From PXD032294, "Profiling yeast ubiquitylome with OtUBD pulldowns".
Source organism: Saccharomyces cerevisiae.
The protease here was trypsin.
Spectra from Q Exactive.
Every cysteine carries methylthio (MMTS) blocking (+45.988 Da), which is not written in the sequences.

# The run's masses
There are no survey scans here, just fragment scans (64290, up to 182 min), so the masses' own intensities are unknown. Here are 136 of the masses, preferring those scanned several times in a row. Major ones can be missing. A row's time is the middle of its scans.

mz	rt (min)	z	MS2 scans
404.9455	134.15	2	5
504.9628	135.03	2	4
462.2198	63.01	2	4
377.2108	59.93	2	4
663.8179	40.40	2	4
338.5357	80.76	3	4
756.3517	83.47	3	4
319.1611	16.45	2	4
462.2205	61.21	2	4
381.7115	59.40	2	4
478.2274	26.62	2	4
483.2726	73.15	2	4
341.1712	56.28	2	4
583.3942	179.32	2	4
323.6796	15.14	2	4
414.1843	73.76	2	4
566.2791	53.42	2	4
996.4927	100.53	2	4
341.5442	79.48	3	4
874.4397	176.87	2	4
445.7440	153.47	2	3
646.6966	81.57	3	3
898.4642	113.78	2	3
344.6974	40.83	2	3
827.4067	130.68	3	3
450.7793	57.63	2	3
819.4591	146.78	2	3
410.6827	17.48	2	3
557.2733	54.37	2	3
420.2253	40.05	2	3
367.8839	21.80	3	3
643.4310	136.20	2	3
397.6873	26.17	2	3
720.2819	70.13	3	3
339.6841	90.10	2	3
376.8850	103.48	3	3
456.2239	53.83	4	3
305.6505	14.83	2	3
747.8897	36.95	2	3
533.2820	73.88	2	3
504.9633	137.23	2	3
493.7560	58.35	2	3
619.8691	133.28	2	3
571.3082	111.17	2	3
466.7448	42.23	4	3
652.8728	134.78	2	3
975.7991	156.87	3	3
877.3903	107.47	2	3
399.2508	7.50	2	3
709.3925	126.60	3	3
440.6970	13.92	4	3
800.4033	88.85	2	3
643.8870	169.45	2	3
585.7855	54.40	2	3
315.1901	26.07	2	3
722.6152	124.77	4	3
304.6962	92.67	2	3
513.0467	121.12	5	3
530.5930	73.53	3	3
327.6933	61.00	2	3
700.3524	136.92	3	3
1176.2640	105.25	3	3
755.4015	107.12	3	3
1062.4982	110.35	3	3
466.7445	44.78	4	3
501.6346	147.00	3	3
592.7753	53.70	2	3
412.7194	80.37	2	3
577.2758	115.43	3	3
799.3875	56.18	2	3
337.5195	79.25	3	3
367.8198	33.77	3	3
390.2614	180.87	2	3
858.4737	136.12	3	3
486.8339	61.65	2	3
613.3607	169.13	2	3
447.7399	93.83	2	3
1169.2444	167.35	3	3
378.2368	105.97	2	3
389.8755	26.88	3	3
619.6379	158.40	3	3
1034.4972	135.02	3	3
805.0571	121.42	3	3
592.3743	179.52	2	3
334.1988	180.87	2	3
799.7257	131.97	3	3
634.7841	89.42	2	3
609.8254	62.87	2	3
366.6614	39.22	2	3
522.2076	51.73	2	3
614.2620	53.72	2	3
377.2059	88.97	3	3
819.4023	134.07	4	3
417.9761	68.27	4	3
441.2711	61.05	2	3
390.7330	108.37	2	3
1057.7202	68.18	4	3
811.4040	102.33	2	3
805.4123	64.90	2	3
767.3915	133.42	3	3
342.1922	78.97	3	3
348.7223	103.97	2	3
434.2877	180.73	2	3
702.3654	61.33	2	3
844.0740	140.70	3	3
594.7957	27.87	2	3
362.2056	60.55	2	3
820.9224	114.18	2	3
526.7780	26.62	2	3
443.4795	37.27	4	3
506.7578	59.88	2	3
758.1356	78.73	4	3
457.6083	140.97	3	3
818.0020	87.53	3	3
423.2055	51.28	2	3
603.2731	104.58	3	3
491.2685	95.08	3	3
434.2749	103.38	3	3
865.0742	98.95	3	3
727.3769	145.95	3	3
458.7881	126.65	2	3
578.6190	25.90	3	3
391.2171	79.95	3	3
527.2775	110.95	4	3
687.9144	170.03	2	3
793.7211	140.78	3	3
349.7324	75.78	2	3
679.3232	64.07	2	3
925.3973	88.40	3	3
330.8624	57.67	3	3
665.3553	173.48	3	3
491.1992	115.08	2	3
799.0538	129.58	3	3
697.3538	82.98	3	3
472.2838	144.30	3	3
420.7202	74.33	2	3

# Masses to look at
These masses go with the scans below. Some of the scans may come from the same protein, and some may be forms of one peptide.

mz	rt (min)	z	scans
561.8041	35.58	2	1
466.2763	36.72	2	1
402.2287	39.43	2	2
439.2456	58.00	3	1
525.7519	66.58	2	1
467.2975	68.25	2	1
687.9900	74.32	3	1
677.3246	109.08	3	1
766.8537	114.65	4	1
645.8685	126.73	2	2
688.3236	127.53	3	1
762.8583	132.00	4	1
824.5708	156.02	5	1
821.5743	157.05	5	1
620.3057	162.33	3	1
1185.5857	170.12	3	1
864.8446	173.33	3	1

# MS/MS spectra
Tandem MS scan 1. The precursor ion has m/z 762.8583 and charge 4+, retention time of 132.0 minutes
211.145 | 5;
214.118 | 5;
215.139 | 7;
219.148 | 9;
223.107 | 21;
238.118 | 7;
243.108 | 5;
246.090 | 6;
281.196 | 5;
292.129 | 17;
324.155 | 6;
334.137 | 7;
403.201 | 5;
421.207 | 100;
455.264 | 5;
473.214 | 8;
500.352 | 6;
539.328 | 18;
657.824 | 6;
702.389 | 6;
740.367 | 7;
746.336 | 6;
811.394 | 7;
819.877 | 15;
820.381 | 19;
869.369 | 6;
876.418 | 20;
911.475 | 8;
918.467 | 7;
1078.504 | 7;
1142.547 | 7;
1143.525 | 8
Proposed sequence: KSGSNEEHKDGQPLMLMNSAMNVQPTGF as its M+1 isotope [high, 90%]
Protein: Clathrin heavy chain (CHC1, P22137)
What each peak is:
211.145,int. PL
214.118,int. NV
223.107,y2
246.090,int. MN
324.155,y3
421.207,y4
455.264,int. PLML
473.214,int. MNVQ
819.877,b15(2+)
820.381,b15(2+) isotope
869.369,b8
876.418,b16(2+)
1143.525,b21(2+)

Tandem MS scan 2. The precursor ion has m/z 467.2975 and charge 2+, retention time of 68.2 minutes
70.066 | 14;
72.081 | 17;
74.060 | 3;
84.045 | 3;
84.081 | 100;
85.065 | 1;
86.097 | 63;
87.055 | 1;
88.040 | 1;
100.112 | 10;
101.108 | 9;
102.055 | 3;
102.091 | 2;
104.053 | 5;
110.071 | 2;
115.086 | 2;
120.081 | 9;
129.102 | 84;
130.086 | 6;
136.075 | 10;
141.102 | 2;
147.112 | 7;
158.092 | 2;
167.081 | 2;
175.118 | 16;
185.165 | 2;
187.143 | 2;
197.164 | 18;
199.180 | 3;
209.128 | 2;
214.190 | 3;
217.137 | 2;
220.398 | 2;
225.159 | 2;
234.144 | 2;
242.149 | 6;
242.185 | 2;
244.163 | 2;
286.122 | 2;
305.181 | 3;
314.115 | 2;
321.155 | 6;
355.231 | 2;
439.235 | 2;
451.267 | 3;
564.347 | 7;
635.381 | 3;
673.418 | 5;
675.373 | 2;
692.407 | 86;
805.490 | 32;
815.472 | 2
Proposed sequence: KIGALLYR [very high, 99%]
Protein: Clathrin heavy chain (CHC1, P22137)
What each peak is:
84.081,imm K-NH3
86.097,imm L/I
101.108,a1
136.075,imm Y
158.092,y1-NH3
175.118,y1
214.190,a2
225.159,b2-NH3
242.149,int. IGA
242.185,b2
321.155,y2-NH3
355.231,int. IGAL
451.267,y3
564.347,y4
635.381,y5
692.407,y6
805.490,y7

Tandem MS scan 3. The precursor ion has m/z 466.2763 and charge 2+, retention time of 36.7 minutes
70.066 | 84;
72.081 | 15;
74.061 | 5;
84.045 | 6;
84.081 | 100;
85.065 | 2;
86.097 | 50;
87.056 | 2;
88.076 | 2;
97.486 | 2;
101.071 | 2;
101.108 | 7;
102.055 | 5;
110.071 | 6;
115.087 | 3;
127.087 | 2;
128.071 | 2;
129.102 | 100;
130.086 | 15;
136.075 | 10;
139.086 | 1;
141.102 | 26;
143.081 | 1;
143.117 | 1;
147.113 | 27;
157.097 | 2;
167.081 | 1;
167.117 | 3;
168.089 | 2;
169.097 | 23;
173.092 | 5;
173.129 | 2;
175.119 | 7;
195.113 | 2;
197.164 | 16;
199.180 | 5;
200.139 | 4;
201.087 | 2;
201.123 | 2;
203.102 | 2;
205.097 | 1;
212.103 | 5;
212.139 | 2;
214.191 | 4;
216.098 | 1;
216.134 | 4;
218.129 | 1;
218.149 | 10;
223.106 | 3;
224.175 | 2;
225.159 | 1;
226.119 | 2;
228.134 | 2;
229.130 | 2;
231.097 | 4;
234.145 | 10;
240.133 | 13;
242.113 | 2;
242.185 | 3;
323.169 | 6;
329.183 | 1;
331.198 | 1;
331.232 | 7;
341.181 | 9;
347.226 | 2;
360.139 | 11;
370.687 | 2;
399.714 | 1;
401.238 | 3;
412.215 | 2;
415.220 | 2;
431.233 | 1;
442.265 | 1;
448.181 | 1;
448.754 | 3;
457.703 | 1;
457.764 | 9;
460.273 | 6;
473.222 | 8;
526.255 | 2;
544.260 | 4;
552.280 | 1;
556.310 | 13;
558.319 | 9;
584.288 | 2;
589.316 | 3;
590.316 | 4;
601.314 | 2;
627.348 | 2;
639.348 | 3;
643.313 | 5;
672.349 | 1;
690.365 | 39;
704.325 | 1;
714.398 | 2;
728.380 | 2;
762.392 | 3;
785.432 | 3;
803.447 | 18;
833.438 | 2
Proposed sequence: KITEELAK [very high, 99%]
Protein: Clathrin heavy chain (CHC1, P22137)
What each peak is:
74.061,imm T
84.045,imm E-H2O
84.081,imm K-NH3
86.097,imm L/I
101.108,a1
102.055,imm E
129.102,y1-H2O
130.086,y1-NH3
147.113,y1
200.139,y2-H2O
201.123,y2-NH3
214.191,a2
218.149,y2
224.175,b2-H2O
225.159,b2-NH3
242.185,b2
331.232,y3
360.139,int. TEE
442.265,y4-H2O
457.764,precursor-NH3(2+)
460.273,y4
473.222,int. ITEE
584.288,b5-NH3
589.316,y5
601.314,b5
672.349,y6-H2O
690.365,y6
714.398,b6
785.432,b7
803.447,y7

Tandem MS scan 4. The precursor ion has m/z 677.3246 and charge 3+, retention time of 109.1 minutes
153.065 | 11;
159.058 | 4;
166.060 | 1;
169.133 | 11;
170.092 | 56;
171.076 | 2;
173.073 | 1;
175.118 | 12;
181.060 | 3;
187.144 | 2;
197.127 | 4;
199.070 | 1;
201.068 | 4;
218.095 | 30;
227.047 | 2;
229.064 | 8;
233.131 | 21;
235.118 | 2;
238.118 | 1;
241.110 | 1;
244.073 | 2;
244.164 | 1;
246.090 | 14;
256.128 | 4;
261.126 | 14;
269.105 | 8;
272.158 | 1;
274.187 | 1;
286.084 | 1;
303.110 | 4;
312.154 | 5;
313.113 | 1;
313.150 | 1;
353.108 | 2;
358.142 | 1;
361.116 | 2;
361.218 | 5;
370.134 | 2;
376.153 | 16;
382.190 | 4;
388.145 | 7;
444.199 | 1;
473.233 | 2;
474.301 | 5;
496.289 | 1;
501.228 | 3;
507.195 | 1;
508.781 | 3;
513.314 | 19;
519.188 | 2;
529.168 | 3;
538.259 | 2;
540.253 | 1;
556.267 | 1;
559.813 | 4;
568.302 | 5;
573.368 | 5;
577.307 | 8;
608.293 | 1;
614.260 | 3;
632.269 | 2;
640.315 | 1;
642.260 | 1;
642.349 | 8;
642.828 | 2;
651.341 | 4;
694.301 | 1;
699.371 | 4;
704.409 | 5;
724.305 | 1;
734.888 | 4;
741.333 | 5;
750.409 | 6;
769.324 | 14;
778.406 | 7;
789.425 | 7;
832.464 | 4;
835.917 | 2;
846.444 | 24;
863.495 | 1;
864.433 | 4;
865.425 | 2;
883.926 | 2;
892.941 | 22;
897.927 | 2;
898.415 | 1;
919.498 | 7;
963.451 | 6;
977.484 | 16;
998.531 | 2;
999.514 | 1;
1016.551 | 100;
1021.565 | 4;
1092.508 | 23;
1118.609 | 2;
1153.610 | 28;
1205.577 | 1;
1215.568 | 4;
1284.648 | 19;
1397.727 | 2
Proposed sequence: NMGGDSAIMHPSQMVISVR [very high, 99%]
Protein: Clathrin heavy chain (CHC1, P22137)
What each peak is:
175.118,y1
218.095,a2
229.064,b2-NH3
235.118,int. HP
241.110,int. MH-CO
246.090,b2
269.105,int. MH
272.158,int. SAI
274.187,y2
286.084,b3-NH3
303.110,b3
313.150,int. PSQ
361.116,int. MGGD
361.218,y3
382.190,int. IMH
474.301,y4
508.781,y9(2+)
568.302,y10-H2O(2+)
573.368,y5
577.307,y10(2+)
642.828,y11(2+)
699.371,y12(2+)
704.409,y6
734.888,y13(2+)
778.406,y14(2+)
832.464,y7
835.917,y15(2+)
864.433,y16(2+)
883.926,y17-H2O(2+)
892.941,y17(2+)
919.498,y8
998.531,y9-H2O
1016.551,y9
1153.610,y10
1284.648,y11
1397.727,y12

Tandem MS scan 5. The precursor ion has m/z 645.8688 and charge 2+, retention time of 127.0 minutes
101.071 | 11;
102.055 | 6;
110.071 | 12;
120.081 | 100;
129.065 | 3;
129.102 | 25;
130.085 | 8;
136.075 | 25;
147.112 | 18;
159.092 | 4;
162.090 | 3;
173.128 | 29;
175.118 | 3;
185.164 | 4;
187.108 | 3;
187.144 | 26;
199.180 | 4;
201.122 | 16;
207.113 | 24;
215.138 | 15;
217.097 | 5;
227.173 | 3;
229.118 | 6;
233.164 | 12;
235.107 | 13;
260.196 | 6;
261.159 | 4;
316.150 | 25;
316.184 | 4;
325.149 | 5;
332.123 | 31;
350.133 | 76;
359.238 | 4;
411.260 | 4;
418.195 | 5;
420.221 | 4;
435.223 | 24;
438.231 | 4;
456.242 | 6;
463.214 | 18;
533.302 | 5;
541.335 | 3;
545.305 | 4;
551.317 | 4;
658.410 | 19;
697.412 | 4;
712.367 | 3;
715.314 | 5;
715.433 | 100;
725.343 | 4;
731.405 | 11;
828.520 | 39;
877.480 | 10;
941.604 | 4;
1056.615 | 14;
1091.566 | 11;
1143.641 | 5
Proposed sequence: FSDLIGPSTLIK [very high, 99%]
Protein: Clathrin heavy chain (CHC1, P22137)
What each peak is:
120.081,imm F
129.102,y1-H2O
130.085,y1-NH3
147.112,y1
187.144,int. TL-CO
199.180,int. LI-CO
201.122,int. DL-CO
207.113,a2
215.138,int. TL
217.097,b2-H2O
227.173,int. LI
229.118,int. DL
235.107,b2
260.196,y2
316.150,int. SDL
332.123,b3-H2O
350.133,b3
435.223,a4
463.214,b4
658.410,y6
697.412,y7-H2O
712.367,b7-H2O
715.433,y7
828.520,y8
941.604,y9
1056.615,y10
1143.641,y11

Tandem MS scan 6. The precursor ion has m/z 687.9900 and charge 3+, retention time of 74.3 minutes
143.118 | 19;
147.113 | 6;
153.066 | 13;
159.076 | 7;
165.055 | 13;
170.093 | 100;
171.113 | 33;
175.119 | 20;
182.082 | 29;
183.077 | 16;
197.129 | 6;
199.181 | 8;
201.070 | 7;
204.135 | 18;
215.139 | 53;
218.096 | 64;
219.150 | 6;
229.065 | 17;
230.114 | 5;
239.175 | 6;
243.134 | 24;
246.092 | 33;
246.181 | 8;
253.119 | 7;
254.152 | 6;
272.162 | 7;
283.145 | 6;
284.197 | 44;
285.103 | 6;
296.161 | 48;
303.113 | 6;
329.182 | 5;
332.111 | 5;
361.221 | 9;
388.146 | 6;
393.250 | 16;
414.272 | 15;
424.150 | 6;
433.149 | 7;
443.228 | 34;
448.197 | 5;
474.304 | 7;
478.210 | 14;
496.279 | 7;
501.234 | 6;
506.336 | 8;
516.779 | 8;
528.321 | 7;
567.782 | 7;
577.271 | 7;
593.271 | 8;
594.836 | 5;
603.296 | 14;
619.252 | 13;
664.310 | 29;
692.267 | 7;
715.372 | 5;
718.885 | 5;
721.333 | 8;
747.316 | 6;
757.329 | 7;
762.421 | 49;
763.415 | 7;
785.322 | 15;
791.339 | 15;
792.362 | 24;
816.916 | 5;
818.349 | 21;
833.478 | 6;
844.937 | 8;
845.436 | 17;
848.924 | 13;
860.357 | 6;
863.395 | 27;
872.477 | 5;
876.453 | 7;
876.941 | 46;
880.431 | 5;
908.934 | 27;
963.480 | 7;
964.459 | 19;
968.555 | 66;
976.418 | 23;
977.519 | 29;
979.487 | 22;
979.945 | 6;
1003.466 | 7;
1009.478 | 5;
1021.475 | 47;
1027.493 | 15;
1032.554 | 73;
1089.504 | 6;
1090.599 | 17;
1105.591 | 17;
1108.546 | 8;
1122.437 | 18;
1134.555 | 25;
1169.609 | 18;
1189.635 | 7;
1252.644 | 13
Relative to scan 4, the neutral mass is about 32.00 Da heavier. Shared peaks include that scan's b2, b3, y1, y3 and y4. Shifted by that mass, divided by the ion's charge: scan 4's y12(2+) to 715.372, y16(2+) to 880.431, y17(2+) to 908.934.
Proposed sequence: NMGGDSAIM[+15.9949]HPSQM[+15.9949]VISVR [high, 90%]
Protein: Clathrin heavy chain (CHC1, P22137)
What each peak is:
175.119,y1
218.096,a2
229.065,b2-NH3
246.092,b2
285.103,b3-H2O
303.113,b3
361.221,y3
474.304,y4
516.779,y9(2+)
715.372,y12(2+)
876.941,y17-CH4SO(2+)
880.431,y16(2+)
908.934,y17(2+)
968.555,y9-CH4SO
1032.554,y9
1169.609,y10
1252.644,y11-CH4SO

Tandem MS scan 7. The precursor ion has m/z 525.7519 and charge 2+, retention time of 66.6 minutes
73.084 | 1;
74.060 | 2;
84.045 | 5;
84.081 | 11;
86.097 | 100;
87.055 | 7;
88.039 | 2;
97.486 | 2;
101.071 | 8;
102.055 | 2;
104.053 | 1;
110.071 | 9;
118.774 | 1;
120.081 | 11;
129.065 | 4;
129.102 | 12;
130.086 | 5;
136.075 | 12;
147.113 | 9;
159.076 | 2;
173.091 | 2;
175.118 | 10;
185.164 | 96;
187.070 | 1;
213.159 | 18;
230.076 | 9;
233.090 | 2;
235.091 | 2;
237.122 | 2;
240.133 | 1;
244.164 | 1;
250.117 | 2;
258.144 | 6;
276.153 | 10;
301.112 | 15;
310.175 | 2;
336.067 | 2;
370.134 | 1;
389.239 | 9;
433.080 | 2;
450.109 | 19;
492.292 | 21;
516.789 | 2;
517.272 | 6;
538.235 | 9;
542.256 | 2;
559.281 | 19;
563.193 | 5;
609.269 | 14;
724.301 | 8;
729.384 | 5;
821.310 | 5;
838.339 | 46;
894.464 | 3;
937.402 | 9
Proposed sequence: LVNDACIEK [very high, 99%]
Protein: Clathrin heavy chain (CHC1, P22137)
What each peak is:
84.045,imm E-H2O
84.081,imm K-NH3
86.097,imm L/I
87.055,imm N
88.039,imm D
102.055,imm E
129.102,y1-H2O
130.086,y1-NH3
147.113,y1
159.076,int. DA-CO
185.164,a2
187.070,int. DA
213.159,b2
230.076,int. ND
258.144,y2-H2O
276.153,y2
301.112,int. NDA
310.175,b3-NH3
336.067,int. DAC
389.239,y3
450.109,int. NDAC
538.235,y4
609.269,y5
724.301,y6
821.310,y7-NH3
838.339,y7
937.402,y8

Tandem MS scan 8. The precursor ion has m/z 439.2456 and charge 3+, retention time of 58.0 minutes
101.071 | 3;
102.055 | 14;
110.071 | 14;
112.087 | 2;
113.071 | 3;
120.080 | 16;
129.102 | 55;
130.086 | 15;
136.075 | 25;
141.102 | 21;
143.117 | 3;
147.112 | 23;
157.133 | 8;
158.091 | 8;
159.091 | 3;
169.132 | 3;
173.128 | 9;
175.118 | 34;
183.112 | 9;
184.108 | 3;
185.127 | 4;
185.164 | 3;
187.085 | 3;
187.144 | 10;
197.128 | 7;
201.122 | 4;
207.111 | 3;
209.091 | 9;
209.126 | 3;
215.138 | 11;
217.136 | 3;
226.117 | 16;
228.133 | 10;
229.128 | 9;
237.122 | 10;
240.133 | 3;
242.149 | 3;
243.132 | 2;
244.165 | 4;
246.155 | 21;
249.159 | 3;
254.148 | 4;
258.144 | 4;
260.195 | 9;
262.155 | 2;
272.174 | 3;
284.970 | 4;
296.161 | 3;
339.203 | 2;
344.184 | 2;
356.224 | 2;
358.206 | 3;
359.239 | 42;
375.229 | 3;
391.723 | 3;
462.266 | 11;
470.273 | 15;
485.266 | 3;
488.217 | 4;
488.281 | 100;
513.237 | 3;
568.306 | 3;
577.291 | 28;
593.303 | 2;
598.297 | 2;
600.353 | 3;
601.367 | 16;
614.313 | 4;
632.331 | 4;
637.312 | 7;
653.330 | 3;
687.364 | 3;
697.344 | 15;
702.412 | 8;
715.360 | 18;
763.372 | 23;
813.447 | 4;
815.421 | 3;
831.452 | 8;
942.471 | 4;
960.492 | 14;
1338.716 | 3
Proposed sequence: LNKEETIELAR [very high, 99%]
Protein: Clathrin heavy chain (CHC1, P22137)
What each peak is:
102.055,imm E
112.087,imm R-NH3
157.133,int. LA-CO
158.091,y1-NH3
175.118,y1
185.127,int. LA
187.144,int. TI-CO
197.128,int. TI-H2O
215.138,int. TI
228.133,b2
229.128,y2-NH3
240.133,int. KE-H2O
243.132,int. IE
246.155,y2
258.144,int. KE
339.203,b3-NH3
356.224,b3
359.239,y3
470.273,y4-H2O
485.266,b4
488.281,y4
593.303,y10-NH3(2+)
601.367,y5
614.313,b5
687.364,a6
697.344,b6-H2O
702.412,y6
715.360,b6
813.447,y7-H2O
831.452,y7
960.492,y8

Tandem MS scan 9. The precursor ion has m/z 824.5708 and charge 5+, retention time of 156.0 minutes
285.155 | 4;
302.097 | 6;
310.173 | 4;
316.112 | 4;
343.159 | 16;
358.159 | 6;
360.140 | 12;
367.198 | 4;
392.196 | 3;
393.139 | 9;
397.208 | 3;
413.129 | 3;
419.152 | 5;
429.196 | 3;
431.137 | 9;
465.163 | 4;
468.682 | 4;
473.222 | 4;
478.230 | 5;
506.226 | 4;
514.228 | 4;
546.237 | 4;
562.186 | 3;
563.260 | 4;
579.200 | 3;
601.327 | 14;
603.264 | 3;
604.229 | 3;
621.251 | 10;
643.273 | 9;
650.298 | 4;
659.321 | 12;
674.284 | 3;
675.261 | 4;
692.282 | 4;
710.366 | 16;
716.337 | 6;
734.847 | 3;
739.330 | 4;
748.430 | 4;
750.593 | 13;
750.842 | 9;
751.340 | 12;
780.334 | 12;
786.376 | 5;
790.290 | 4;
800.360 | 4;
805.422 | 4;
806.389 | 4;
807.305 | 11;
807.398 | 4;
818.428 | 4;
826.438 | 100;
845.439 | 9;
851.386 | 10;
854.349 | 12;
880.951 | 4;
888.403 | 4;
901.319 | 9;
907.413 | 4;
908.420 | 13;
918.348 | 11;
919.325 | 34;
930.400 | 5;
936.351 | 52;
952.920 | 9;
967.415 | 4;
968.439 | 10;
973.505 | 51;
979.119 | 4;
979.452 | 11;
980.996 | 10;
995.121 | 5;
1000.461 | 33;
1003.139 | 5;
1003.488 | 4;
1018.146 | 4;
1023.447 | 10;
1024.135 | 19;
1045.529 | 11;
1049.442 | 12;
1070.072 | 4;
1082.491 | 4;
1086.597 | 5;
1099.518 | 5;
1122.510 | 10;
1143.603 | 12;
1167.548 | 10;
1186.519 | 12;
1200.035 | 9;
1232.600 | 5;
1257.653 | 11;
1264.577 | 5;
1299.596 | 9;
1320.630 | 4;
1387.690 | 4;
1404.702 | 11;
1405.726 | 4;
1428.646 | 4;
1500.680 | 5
Proposed sequence: LDNYDADEIAPLCIEHDLKEEAFEIYDKHEM[+15.9949]YGK [very high, 99%]
Protein: Clathrin heavy chain (CHC1, P22137)
What each peak is:
302.097,int. DAD
316.112,int. ADE
343.159,b3
358.159,int. DEI
360.140,int. PLC
367.198,y3
393.139,int. DNY
429.196,int. ADEI
431.137,int. DADE
465.163,int. YDAD
473.222,int. PLCI
478.230,a4
506.226,b4
514.228,y4
604.229,b5-NH3
621.251,b5
643.273,y5
650.298,y10(2+)
674.284,b6-H2O
675.261,b6-NH3
692.282,b6
716.337,y6-CH4SO
780.334,y6
790.290,b7-NH3
807.305,b7
888.403,y14(2+)
908.420,y7
918.348,b8-H2O
919.325,b8-NH3
930.400,y22(3+)
936.351,b8
952.920,y15(2+)
1000.461,y24(3+)
1023.447,y8
1024.135,y25(3+)
1049.442,b9
1122.510,y18-NH3(2+)
1186.519,y9
1299.596,y10
1320.630,y21(2+)
1428.646,y11

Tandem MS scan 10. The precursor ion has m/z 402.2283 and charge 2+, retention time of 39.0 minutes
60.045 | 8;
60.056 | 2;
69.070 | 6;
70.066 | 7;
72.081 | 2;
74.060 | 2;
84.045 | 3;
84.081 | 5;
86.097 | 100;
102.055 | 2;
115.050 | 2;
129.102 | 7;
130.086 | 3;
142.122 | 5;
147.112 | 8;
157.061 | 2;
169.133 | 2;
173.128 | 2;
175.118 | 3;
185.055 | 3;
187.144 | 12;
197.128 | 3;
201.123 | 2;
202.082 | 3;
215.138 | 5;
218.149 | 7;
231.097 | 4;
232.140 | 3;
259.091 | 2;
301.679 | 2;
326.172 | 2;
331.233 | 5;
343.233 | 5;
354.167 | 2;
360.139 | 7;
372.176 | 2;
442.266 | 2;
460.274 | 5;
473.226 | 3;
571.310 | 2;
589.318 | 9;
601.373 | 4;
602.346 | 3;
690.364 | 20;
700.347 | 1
Compared with scan 3, the neutral mass is about 128.10 Da lighter. The peaks in common include scan 3's y1, y2, y3, y4, y5 and y6. Shifted by that mass: scan 3's b5 to 473.226 (b4 here).
Proposed sequence: ITEELAK [moderate, 75%]; or LTEELAK [very low, 20%]
The I/L forms fit the peaks equally well.
Protein: Clathrin heavy chain (CHC1, P22137) (or a close relative)
What each peak is (top candidate):
74.060,imm T
84.045,imm E-H2O
84.081,imm K-NH3
86.097,imm L/I
102.055,imm E
129.102,y1-H2O
130.086,y1-NH3
147.112,y1
187.144,a2
197.128,b2-H2O
201.123,y2-NH3
215.138,b2
218.149,y2
231.097,int. TE
259.091,int. EE
326.172,b3-H2O
331.233,y3
354.167,int. EEL-H2O
360.139,int. TEE
372.176,int. EEL
442.266,y4-H2O
460.274,y4
473.226,b4
571.310,y5-H2O
589.318,y5
690.364,y6

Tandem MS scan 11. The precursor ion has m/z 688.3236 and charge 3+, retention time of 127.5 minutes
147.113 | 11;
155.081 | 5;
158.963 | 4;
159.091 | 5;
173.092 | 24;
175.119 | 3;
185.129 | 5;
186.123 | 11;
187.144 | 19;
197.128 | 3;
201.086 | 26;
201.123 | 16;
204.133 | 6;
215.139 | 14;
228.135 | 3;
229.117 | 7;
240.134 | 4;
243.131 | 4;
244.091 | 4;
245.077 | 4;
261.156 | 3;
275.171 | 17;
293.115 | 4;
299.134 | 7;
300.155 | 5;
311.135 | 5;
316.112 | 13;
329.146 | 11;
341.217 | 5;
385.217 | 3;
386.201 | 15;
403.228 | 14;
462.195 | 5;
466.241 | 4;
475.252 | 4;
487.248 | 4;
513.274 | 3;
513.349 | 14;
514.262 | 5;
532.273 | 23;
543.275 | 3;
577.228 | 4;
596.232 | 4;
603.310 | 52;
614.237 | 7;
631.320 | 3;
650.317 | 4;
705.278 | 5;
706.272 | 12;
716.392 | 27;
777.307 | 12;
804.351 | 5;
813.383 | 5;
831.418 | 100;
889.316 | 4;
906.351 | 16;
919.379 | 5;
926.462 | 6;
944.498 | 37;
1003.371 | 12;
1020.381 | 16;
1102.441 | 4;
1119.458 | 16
Proposed sequence: AEDPSNYENVIDIAEQAGK [very high, 99%]
Protein: Clathrin heavy chain (CHC1, P22137)
What each peak is:
147.113,y1
173.092,a2
185.129,int. IA
186.123,y2-H2O
201.086,b2
201.123,int. ID-CO
204.133,y2
229.117,int. ID
244.091,int. EN
245.077,int. ED
275.171,y3
293.115,int. YE
299.134,int. PSN
300.155,int. DIA
311.135,int. AEQ-H2O
316.112,b3
329.146,int. AEQ
385.217,y4-H2O
386.201,y4-NH3
403.228,y4
462.195,int. PSNY
514.262,y5-H2O
532.273,y5
596.232,b6-H2O
603.310,y6
614.237,b6
705.278,int. PSNYEN
716.392,y7
777.307,b7
831.418,y8
889.316,b8-NH3
906.351,b8
944.498,y9
1003.371,b9-NH3
1020.381,b9
1102.441,b10-NH3
1119.458,b10

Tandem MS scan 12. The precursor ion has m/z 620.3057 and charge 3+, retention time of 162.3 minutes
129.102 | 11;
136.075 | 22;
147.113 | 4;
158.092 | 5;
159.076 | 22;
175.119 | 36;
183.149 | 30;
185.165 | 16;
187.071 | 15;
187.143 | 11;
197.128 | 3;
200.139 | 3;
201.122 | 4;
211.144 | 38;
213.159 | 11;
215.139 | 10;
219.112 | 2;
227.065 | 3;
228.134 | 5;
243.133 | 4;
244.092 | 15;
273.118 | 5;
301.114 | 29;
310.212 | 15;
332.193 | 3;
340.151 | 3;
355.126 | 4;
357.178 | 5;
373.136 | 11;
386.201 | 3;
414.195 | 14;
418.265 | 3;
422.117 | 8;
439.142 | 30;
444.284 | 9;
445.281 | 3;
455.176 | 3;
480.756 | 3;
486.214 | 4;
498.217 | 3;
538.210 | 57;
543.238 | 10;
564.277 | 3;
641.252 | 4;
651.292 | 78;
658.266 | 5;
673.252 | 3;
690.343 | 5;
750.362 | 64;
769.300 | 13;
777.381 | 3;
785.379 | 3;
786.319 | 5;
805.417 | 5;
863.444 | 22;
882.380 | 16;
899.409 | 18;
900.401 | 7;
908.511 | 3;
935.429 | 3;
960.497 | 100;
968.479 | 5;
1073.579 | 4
Proposed sequence: DANLEDQLPLVIVCDR [very high, 99%]
Protein: Clathrin heavy chain (CHC1, P22137)
What each peak is:
158.092,y1-NH3
159.076,a2
175.119,y1
183.149,int. LP-CO
185.165,int. LV-CO
187.071,b2
200.139,int. NL-CO
211.144,int. LP
213.159,int. LV
215.139,int. LE-CO
228.134,int. NL
243.133,int. LE
244.092,int. DQ
273.118,a3
301.114,b3
310.212,int. PLV
355.126,int. EDQ-H2O
357.178,int. NLE
373.136,int. EDQ
386.201,a4
414.195,b4
422.117,y3-NH3
439.142,y3
480.756,y8(2+)
486.214,int. LEDQ
538.210,y4
543.238,b5
651.292,y5
658.266,b6
750.362,y6
769.300,b7-NH3
786.319,b7
863.444,y7
882.380,b8-NH3
899.409,b8
960.497,y8
1073.579,y9

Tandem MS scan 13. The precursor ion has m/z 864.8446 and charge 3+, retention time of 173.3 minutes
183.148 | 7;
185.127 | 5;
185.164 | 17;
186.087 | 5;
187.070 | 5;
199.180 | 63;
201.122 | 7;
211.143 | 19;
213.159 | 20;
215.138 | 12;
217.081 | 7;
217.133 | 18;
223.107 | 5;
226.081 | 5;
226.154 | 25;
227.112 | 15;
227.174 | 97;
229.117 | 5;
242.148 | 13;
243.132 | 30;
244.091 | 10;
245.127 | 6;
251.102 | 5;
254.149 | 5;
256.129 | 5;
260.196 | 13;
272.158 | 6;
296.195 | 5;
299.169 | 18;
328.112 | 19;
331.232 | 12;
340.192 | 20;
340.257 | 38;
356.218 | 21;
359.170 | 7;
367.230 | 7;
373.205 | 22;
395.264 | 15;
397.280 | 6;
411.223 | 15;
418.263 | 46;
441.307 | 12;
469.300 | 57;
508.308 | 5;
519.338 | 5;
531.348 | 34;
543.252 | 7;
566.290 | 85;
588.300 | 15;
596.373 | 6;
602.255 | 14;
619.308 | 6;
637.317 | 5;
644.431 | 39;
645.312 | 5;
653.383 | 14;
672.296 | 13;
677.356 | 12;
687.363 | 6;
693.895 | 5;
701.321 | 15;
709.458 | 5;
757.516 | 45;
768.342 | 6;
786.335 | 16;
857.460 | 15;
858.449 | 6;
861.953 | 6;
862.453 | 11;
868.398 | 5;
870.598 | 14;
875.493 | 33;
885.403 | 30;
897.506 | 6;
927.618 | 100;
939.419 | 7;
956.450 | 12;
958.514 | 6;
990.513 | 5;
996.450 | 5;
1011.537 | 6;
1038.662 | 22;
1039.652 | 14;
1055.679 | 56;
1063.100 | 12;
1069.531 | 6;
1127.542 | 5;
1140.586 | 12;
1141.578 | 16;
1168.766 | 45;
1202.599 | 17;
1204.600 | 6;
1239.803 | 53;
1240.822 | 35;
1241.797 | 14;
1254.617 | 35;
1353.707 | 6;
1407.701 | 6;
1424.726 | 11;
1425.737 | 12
Proposed sequence: IILEPSPFNENVALQGLLLLSAIK [high, 90%]
Protein: Clathrin heavy chain (CHC1, P22137)
What each peak is:
185.127,int. AL
186.087,int. QG
199.180,a2
201.122,y4-NH3(2+)
215.138,int. LE-CO
217.133,int. PF-CO
226.081,int. NE-H2O
227.174,b2
242.148,int. LQ
243.132,int. LE
244.091,int. NE
245.127,int. PF
254.149,int. LSA-H2O
260.196,y2
272.158,int. LSA
299.169,int. LQG
331.232,y3
340.257,b3
356.218,int. ILE
359.170,int. PFN
397.280,int. GLLL
418.263,y4
441.307,a4
469.300,b4
519.338,y10-H2O(2+)
531.348,y5
543.252,int. PSPFN
602.255,int. PFNEN
644.431,y6
653.383,b6
672.296,int. PSPFNE
701.321,int. PFNENV
757.516,y7
870.598,y8
897.506,b8
927.618,y9
1011.537,b9
1038.662,y10-NH3
1055.679,y10
1140.586,b10
1168.766,y11
1239.803,y12
1254.617,b11
1353.707,b12
1407.701,b13-NH3
1424.726,b13
1425.737,b13 isotope

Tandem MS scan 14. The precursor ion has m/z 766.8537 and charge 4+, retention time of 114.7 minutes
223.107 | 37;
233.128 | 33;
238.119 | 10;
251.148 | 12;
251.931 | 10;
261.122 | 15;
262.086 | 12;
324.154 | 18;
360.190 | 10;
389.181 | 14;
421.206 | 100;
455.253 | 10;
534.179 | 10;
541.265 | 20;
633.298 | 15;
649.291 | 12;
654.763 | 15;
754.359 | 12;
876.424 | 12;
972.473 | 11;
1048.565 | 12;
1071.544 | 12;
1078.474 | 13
Proposed sequence: KSGSNEEHKDGQPLMLMNSAM[+15.9949]NVQPTGF as its M+1 isotope [low, 40%]; or KSGSNEEHKDGQPLMLM[+15.9949]NSAMNVQPTGF as its M+1 isotope [very low, 35%]; or KSGSNEEHKDGQPLM[+15.9949]LMNSAMNVQPTGF as its M+1 isotope [very low, 5%]; or other [very low, 20%]
These differ only in where the modification sits.
Protein: Clathrin heavy chain (CHC1, P22137), if the peptide is right
What each peak is (top candidate):
223.107,y2
262.086,int. M[+15.9949]N
324.154,y3
360.190,b4
421.206,y4
649.291,b12(2+)
754.359,b14(2+)
876.424,b16(2+)

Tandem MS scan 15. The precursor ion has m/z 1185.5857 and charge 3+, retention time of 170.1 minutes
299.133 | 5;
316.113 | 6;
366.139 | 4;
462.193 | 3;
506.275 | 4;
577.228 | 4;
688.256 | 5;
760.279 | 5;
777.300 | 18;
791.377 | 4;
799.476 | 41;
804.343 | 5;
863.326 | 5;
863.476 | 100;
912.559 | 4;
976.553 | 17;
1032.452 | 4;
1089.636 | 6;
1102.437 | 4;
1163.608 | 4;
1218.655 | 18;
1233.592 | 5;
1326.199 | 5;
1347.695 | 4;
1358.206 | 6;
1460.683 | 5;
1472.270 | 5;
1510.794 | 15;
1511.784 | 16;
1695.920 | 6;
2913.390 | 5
Against scan 11, the neutral mass is about 1491.79 Da heavier. The peaks in common include that scan's b3 and b7. Moved by the same mass: that scan's y2 to 1695.920 (y14 here).
Proposed sequence: AEDPSNYENVIDIAEQAGKYEELIPFLLM[+15.9949]AR [high, 90%]
Protein: Clathrin heavy chain (CHC1, P22137)
What each peak is:
299.133,int. PSN
316.113,b3
462.193,int. PSNY
506.275,y4
760.279,b7-NH3
777.300,b7
799.476,y7-CH4SO
863.476,y7
912.559,y8-CH4SO
976.553,y8
1089.636,y9
1102.437,b10-NH3
1218.655,y21(2+)
1510.794,y12
1695.920,y14

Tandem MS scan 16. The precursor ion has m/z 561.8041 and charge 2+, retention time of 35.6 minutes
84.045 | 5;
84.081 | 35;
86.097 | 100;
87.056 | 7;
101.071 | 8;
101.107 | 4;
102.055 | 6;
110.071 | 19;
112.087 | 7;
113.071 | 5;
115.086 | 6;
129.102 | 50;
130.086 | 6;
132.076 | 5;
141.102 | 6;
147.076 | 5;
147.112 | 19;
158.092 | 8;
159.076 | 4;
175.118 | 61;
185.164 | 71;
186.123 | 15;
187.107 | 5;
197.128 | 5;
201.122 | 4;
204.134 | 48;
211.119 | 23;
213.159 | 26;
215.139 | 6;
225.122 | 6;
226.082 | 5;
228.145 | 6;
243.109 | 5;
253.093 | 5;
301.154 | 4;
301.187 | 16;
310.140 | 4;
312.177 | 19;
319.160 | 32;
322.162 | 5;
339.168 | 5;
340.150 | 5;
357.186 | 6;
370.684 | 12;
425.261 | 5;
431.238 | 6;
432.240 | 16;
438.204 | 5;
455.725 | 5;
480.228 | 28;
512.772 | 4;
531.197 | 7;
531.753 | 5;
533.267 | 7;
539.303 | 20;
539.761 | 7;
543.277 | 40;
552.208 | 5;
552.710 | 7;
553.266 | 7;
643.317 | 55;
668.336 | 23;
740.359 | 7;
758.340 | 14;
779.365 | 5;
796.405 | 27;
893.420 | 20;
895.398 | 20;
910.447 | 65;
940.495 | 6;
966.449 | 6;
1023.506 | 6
Proposed sequence: VLNQENIHR [very high, 99%]
Protein: Clathrin heavy chain (CHC1, P22137)
What each peak is:
84.045,imm E-H2O
86.097,imm L/I
87.056,imm N
101.071,imm Q
102.055,imm E
110.071,imm H
112.087,imm R-NH3
158.092,y1-NH3
175.118,y1
185.164,a2
213.159,b2
243.109,int. NQ
312.177,y2
425.261,y3
455.725,y7(2+)
539.303,y4
796.405,y6
893.420,y7-NH3
910.447,y7

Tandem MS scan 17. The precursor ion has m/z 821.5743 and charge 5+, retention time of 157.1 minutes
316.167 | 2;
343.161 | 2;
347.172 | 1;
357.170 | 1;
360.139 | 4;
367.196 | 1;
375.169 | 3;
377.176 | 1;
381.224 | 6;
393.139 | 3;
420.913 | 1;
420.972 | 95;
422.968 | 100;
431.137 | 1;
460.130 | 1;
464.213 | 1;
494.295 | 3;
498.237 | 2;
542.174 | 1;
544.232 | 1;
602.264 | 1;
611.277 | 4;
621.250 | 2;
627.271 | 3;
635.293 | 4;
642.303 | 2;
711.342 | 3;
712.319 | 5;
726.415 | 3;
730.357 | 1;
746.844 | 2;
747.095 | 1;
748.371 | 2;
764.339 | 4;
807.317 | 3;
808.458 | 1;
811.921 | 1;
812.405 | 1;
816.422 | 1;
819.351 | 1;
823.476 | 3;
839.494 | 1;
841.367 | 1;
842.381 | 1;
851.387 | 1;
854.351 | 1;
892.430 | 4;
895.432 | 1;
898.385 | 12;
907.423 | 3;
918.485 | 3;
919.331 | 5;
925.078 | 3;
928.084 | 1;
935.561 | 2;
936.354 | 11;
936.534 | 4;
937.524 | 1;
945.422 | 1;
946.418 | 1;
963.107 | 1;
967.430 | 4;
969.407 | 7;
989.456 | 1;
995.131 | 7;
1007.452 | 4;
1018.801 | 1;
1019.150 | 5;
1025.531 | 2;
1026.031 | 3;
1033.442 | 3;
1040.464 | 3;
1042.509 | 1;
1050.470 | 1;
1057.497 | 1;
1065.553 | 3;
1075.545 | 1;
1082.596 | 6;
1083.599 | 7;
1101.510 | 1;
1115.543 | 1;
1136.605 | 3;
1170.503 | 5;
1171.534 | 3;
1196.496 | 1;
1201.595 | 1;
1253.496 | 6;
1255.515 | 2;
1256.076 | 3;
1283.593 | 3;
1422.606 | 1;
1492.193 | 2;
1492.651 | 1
Proposed sequence: LDNYDADEIAPLCIEHDLKEEAFEIYDKHEMYGK as its M+1 isotope [high, 90%]
Protein: Clathrin heavy chain (CHC1, P22137)
What each peak is:
343.161,b3
367.196,y3
498.237,y4
621.250,b5
627.271,y5
642.303,y10(2+)
764.339,y6
807.317,b7
892.430,y7
919.331,b8-NH3
925.078,y22(3+)
936.354,b8
989.456,y8-H2O
995.131,y24(3+)
1007.452,y8
1018.801,y25(3+)
1170.503,y9
1256.076,y20(2+)
1283.593,y10
1492.193,y24(2+)

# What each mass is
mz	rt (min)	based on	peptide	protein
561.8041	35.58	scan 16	VLNQENIHR	CHC1
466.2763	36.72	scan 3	KITEELAK	CHC1
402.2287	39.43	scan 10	ITEELAK (I or L uncertain)	CHC1 (or a close relative)
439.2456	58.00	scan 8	LNKEETIELAR	CHC1
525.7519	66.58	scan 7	LVNDACIEK	CHC1
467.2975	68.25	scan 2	KIGALLYR	CHC1
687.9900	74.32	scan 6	NMGGDSAIM[+15.9949]HPSQM[+15.9949]VISVR	CHC1
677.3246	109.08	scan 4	NMGGDSAIMHPSQMVISVR	CHC1
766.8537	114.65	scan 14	KSGSNEEHKDGQPLMLMNSAM[+15.9949]NVQPTGF as its M+1 isotope (only a guess)	CHC1, if the peptide is right
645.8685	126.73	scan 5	FSDLIGPSTLIK	CHC1
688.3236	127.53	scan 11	AEDPSNYENVIDIAEQAGK	CHC1
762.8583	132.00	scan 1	KSGSNEEHKDGQPLMLMNSAMNVQPTGF as its M+1 isotope	CHC1
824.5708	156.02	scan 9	LDNYDADEIAPLCIEHDLKEEAFEIYDKHEM[+15.9949]YGK	CHC1
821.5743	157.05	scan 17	LDNYDADEIAPLCIEHDLKEEAFEIYDKHEMYGK as its M+1 isotope	CHC1
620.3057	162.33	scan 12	DANLEDQLPLVIVCDR	CHC1
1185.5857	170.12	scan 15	AEDPSNYENVIDIAEQAGKYEELIPFLLM[+15.9949]AR	CHC1
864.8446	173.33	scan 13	IILEPSPFNENVALQGLLLLSAIK	CHC1

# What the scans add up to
- Scans 1, 2, 3, 4, 5, 6, 7, 8, 9, 10, 11, 12, 13, 15, 16 and 17: 14 peptides of Clathrin heavy chain (CHC1, P22137). These scans cover residues 64-82, 431-441, 695-706, 771-786, 965-973, 1017-1040, 1053-1086, 1137-1167, 1261-1269, 1515-1522 and 1618-1653 of its 1653 residues. 1 of the peptides could also come from a close relative. Scan 14 may belong here too.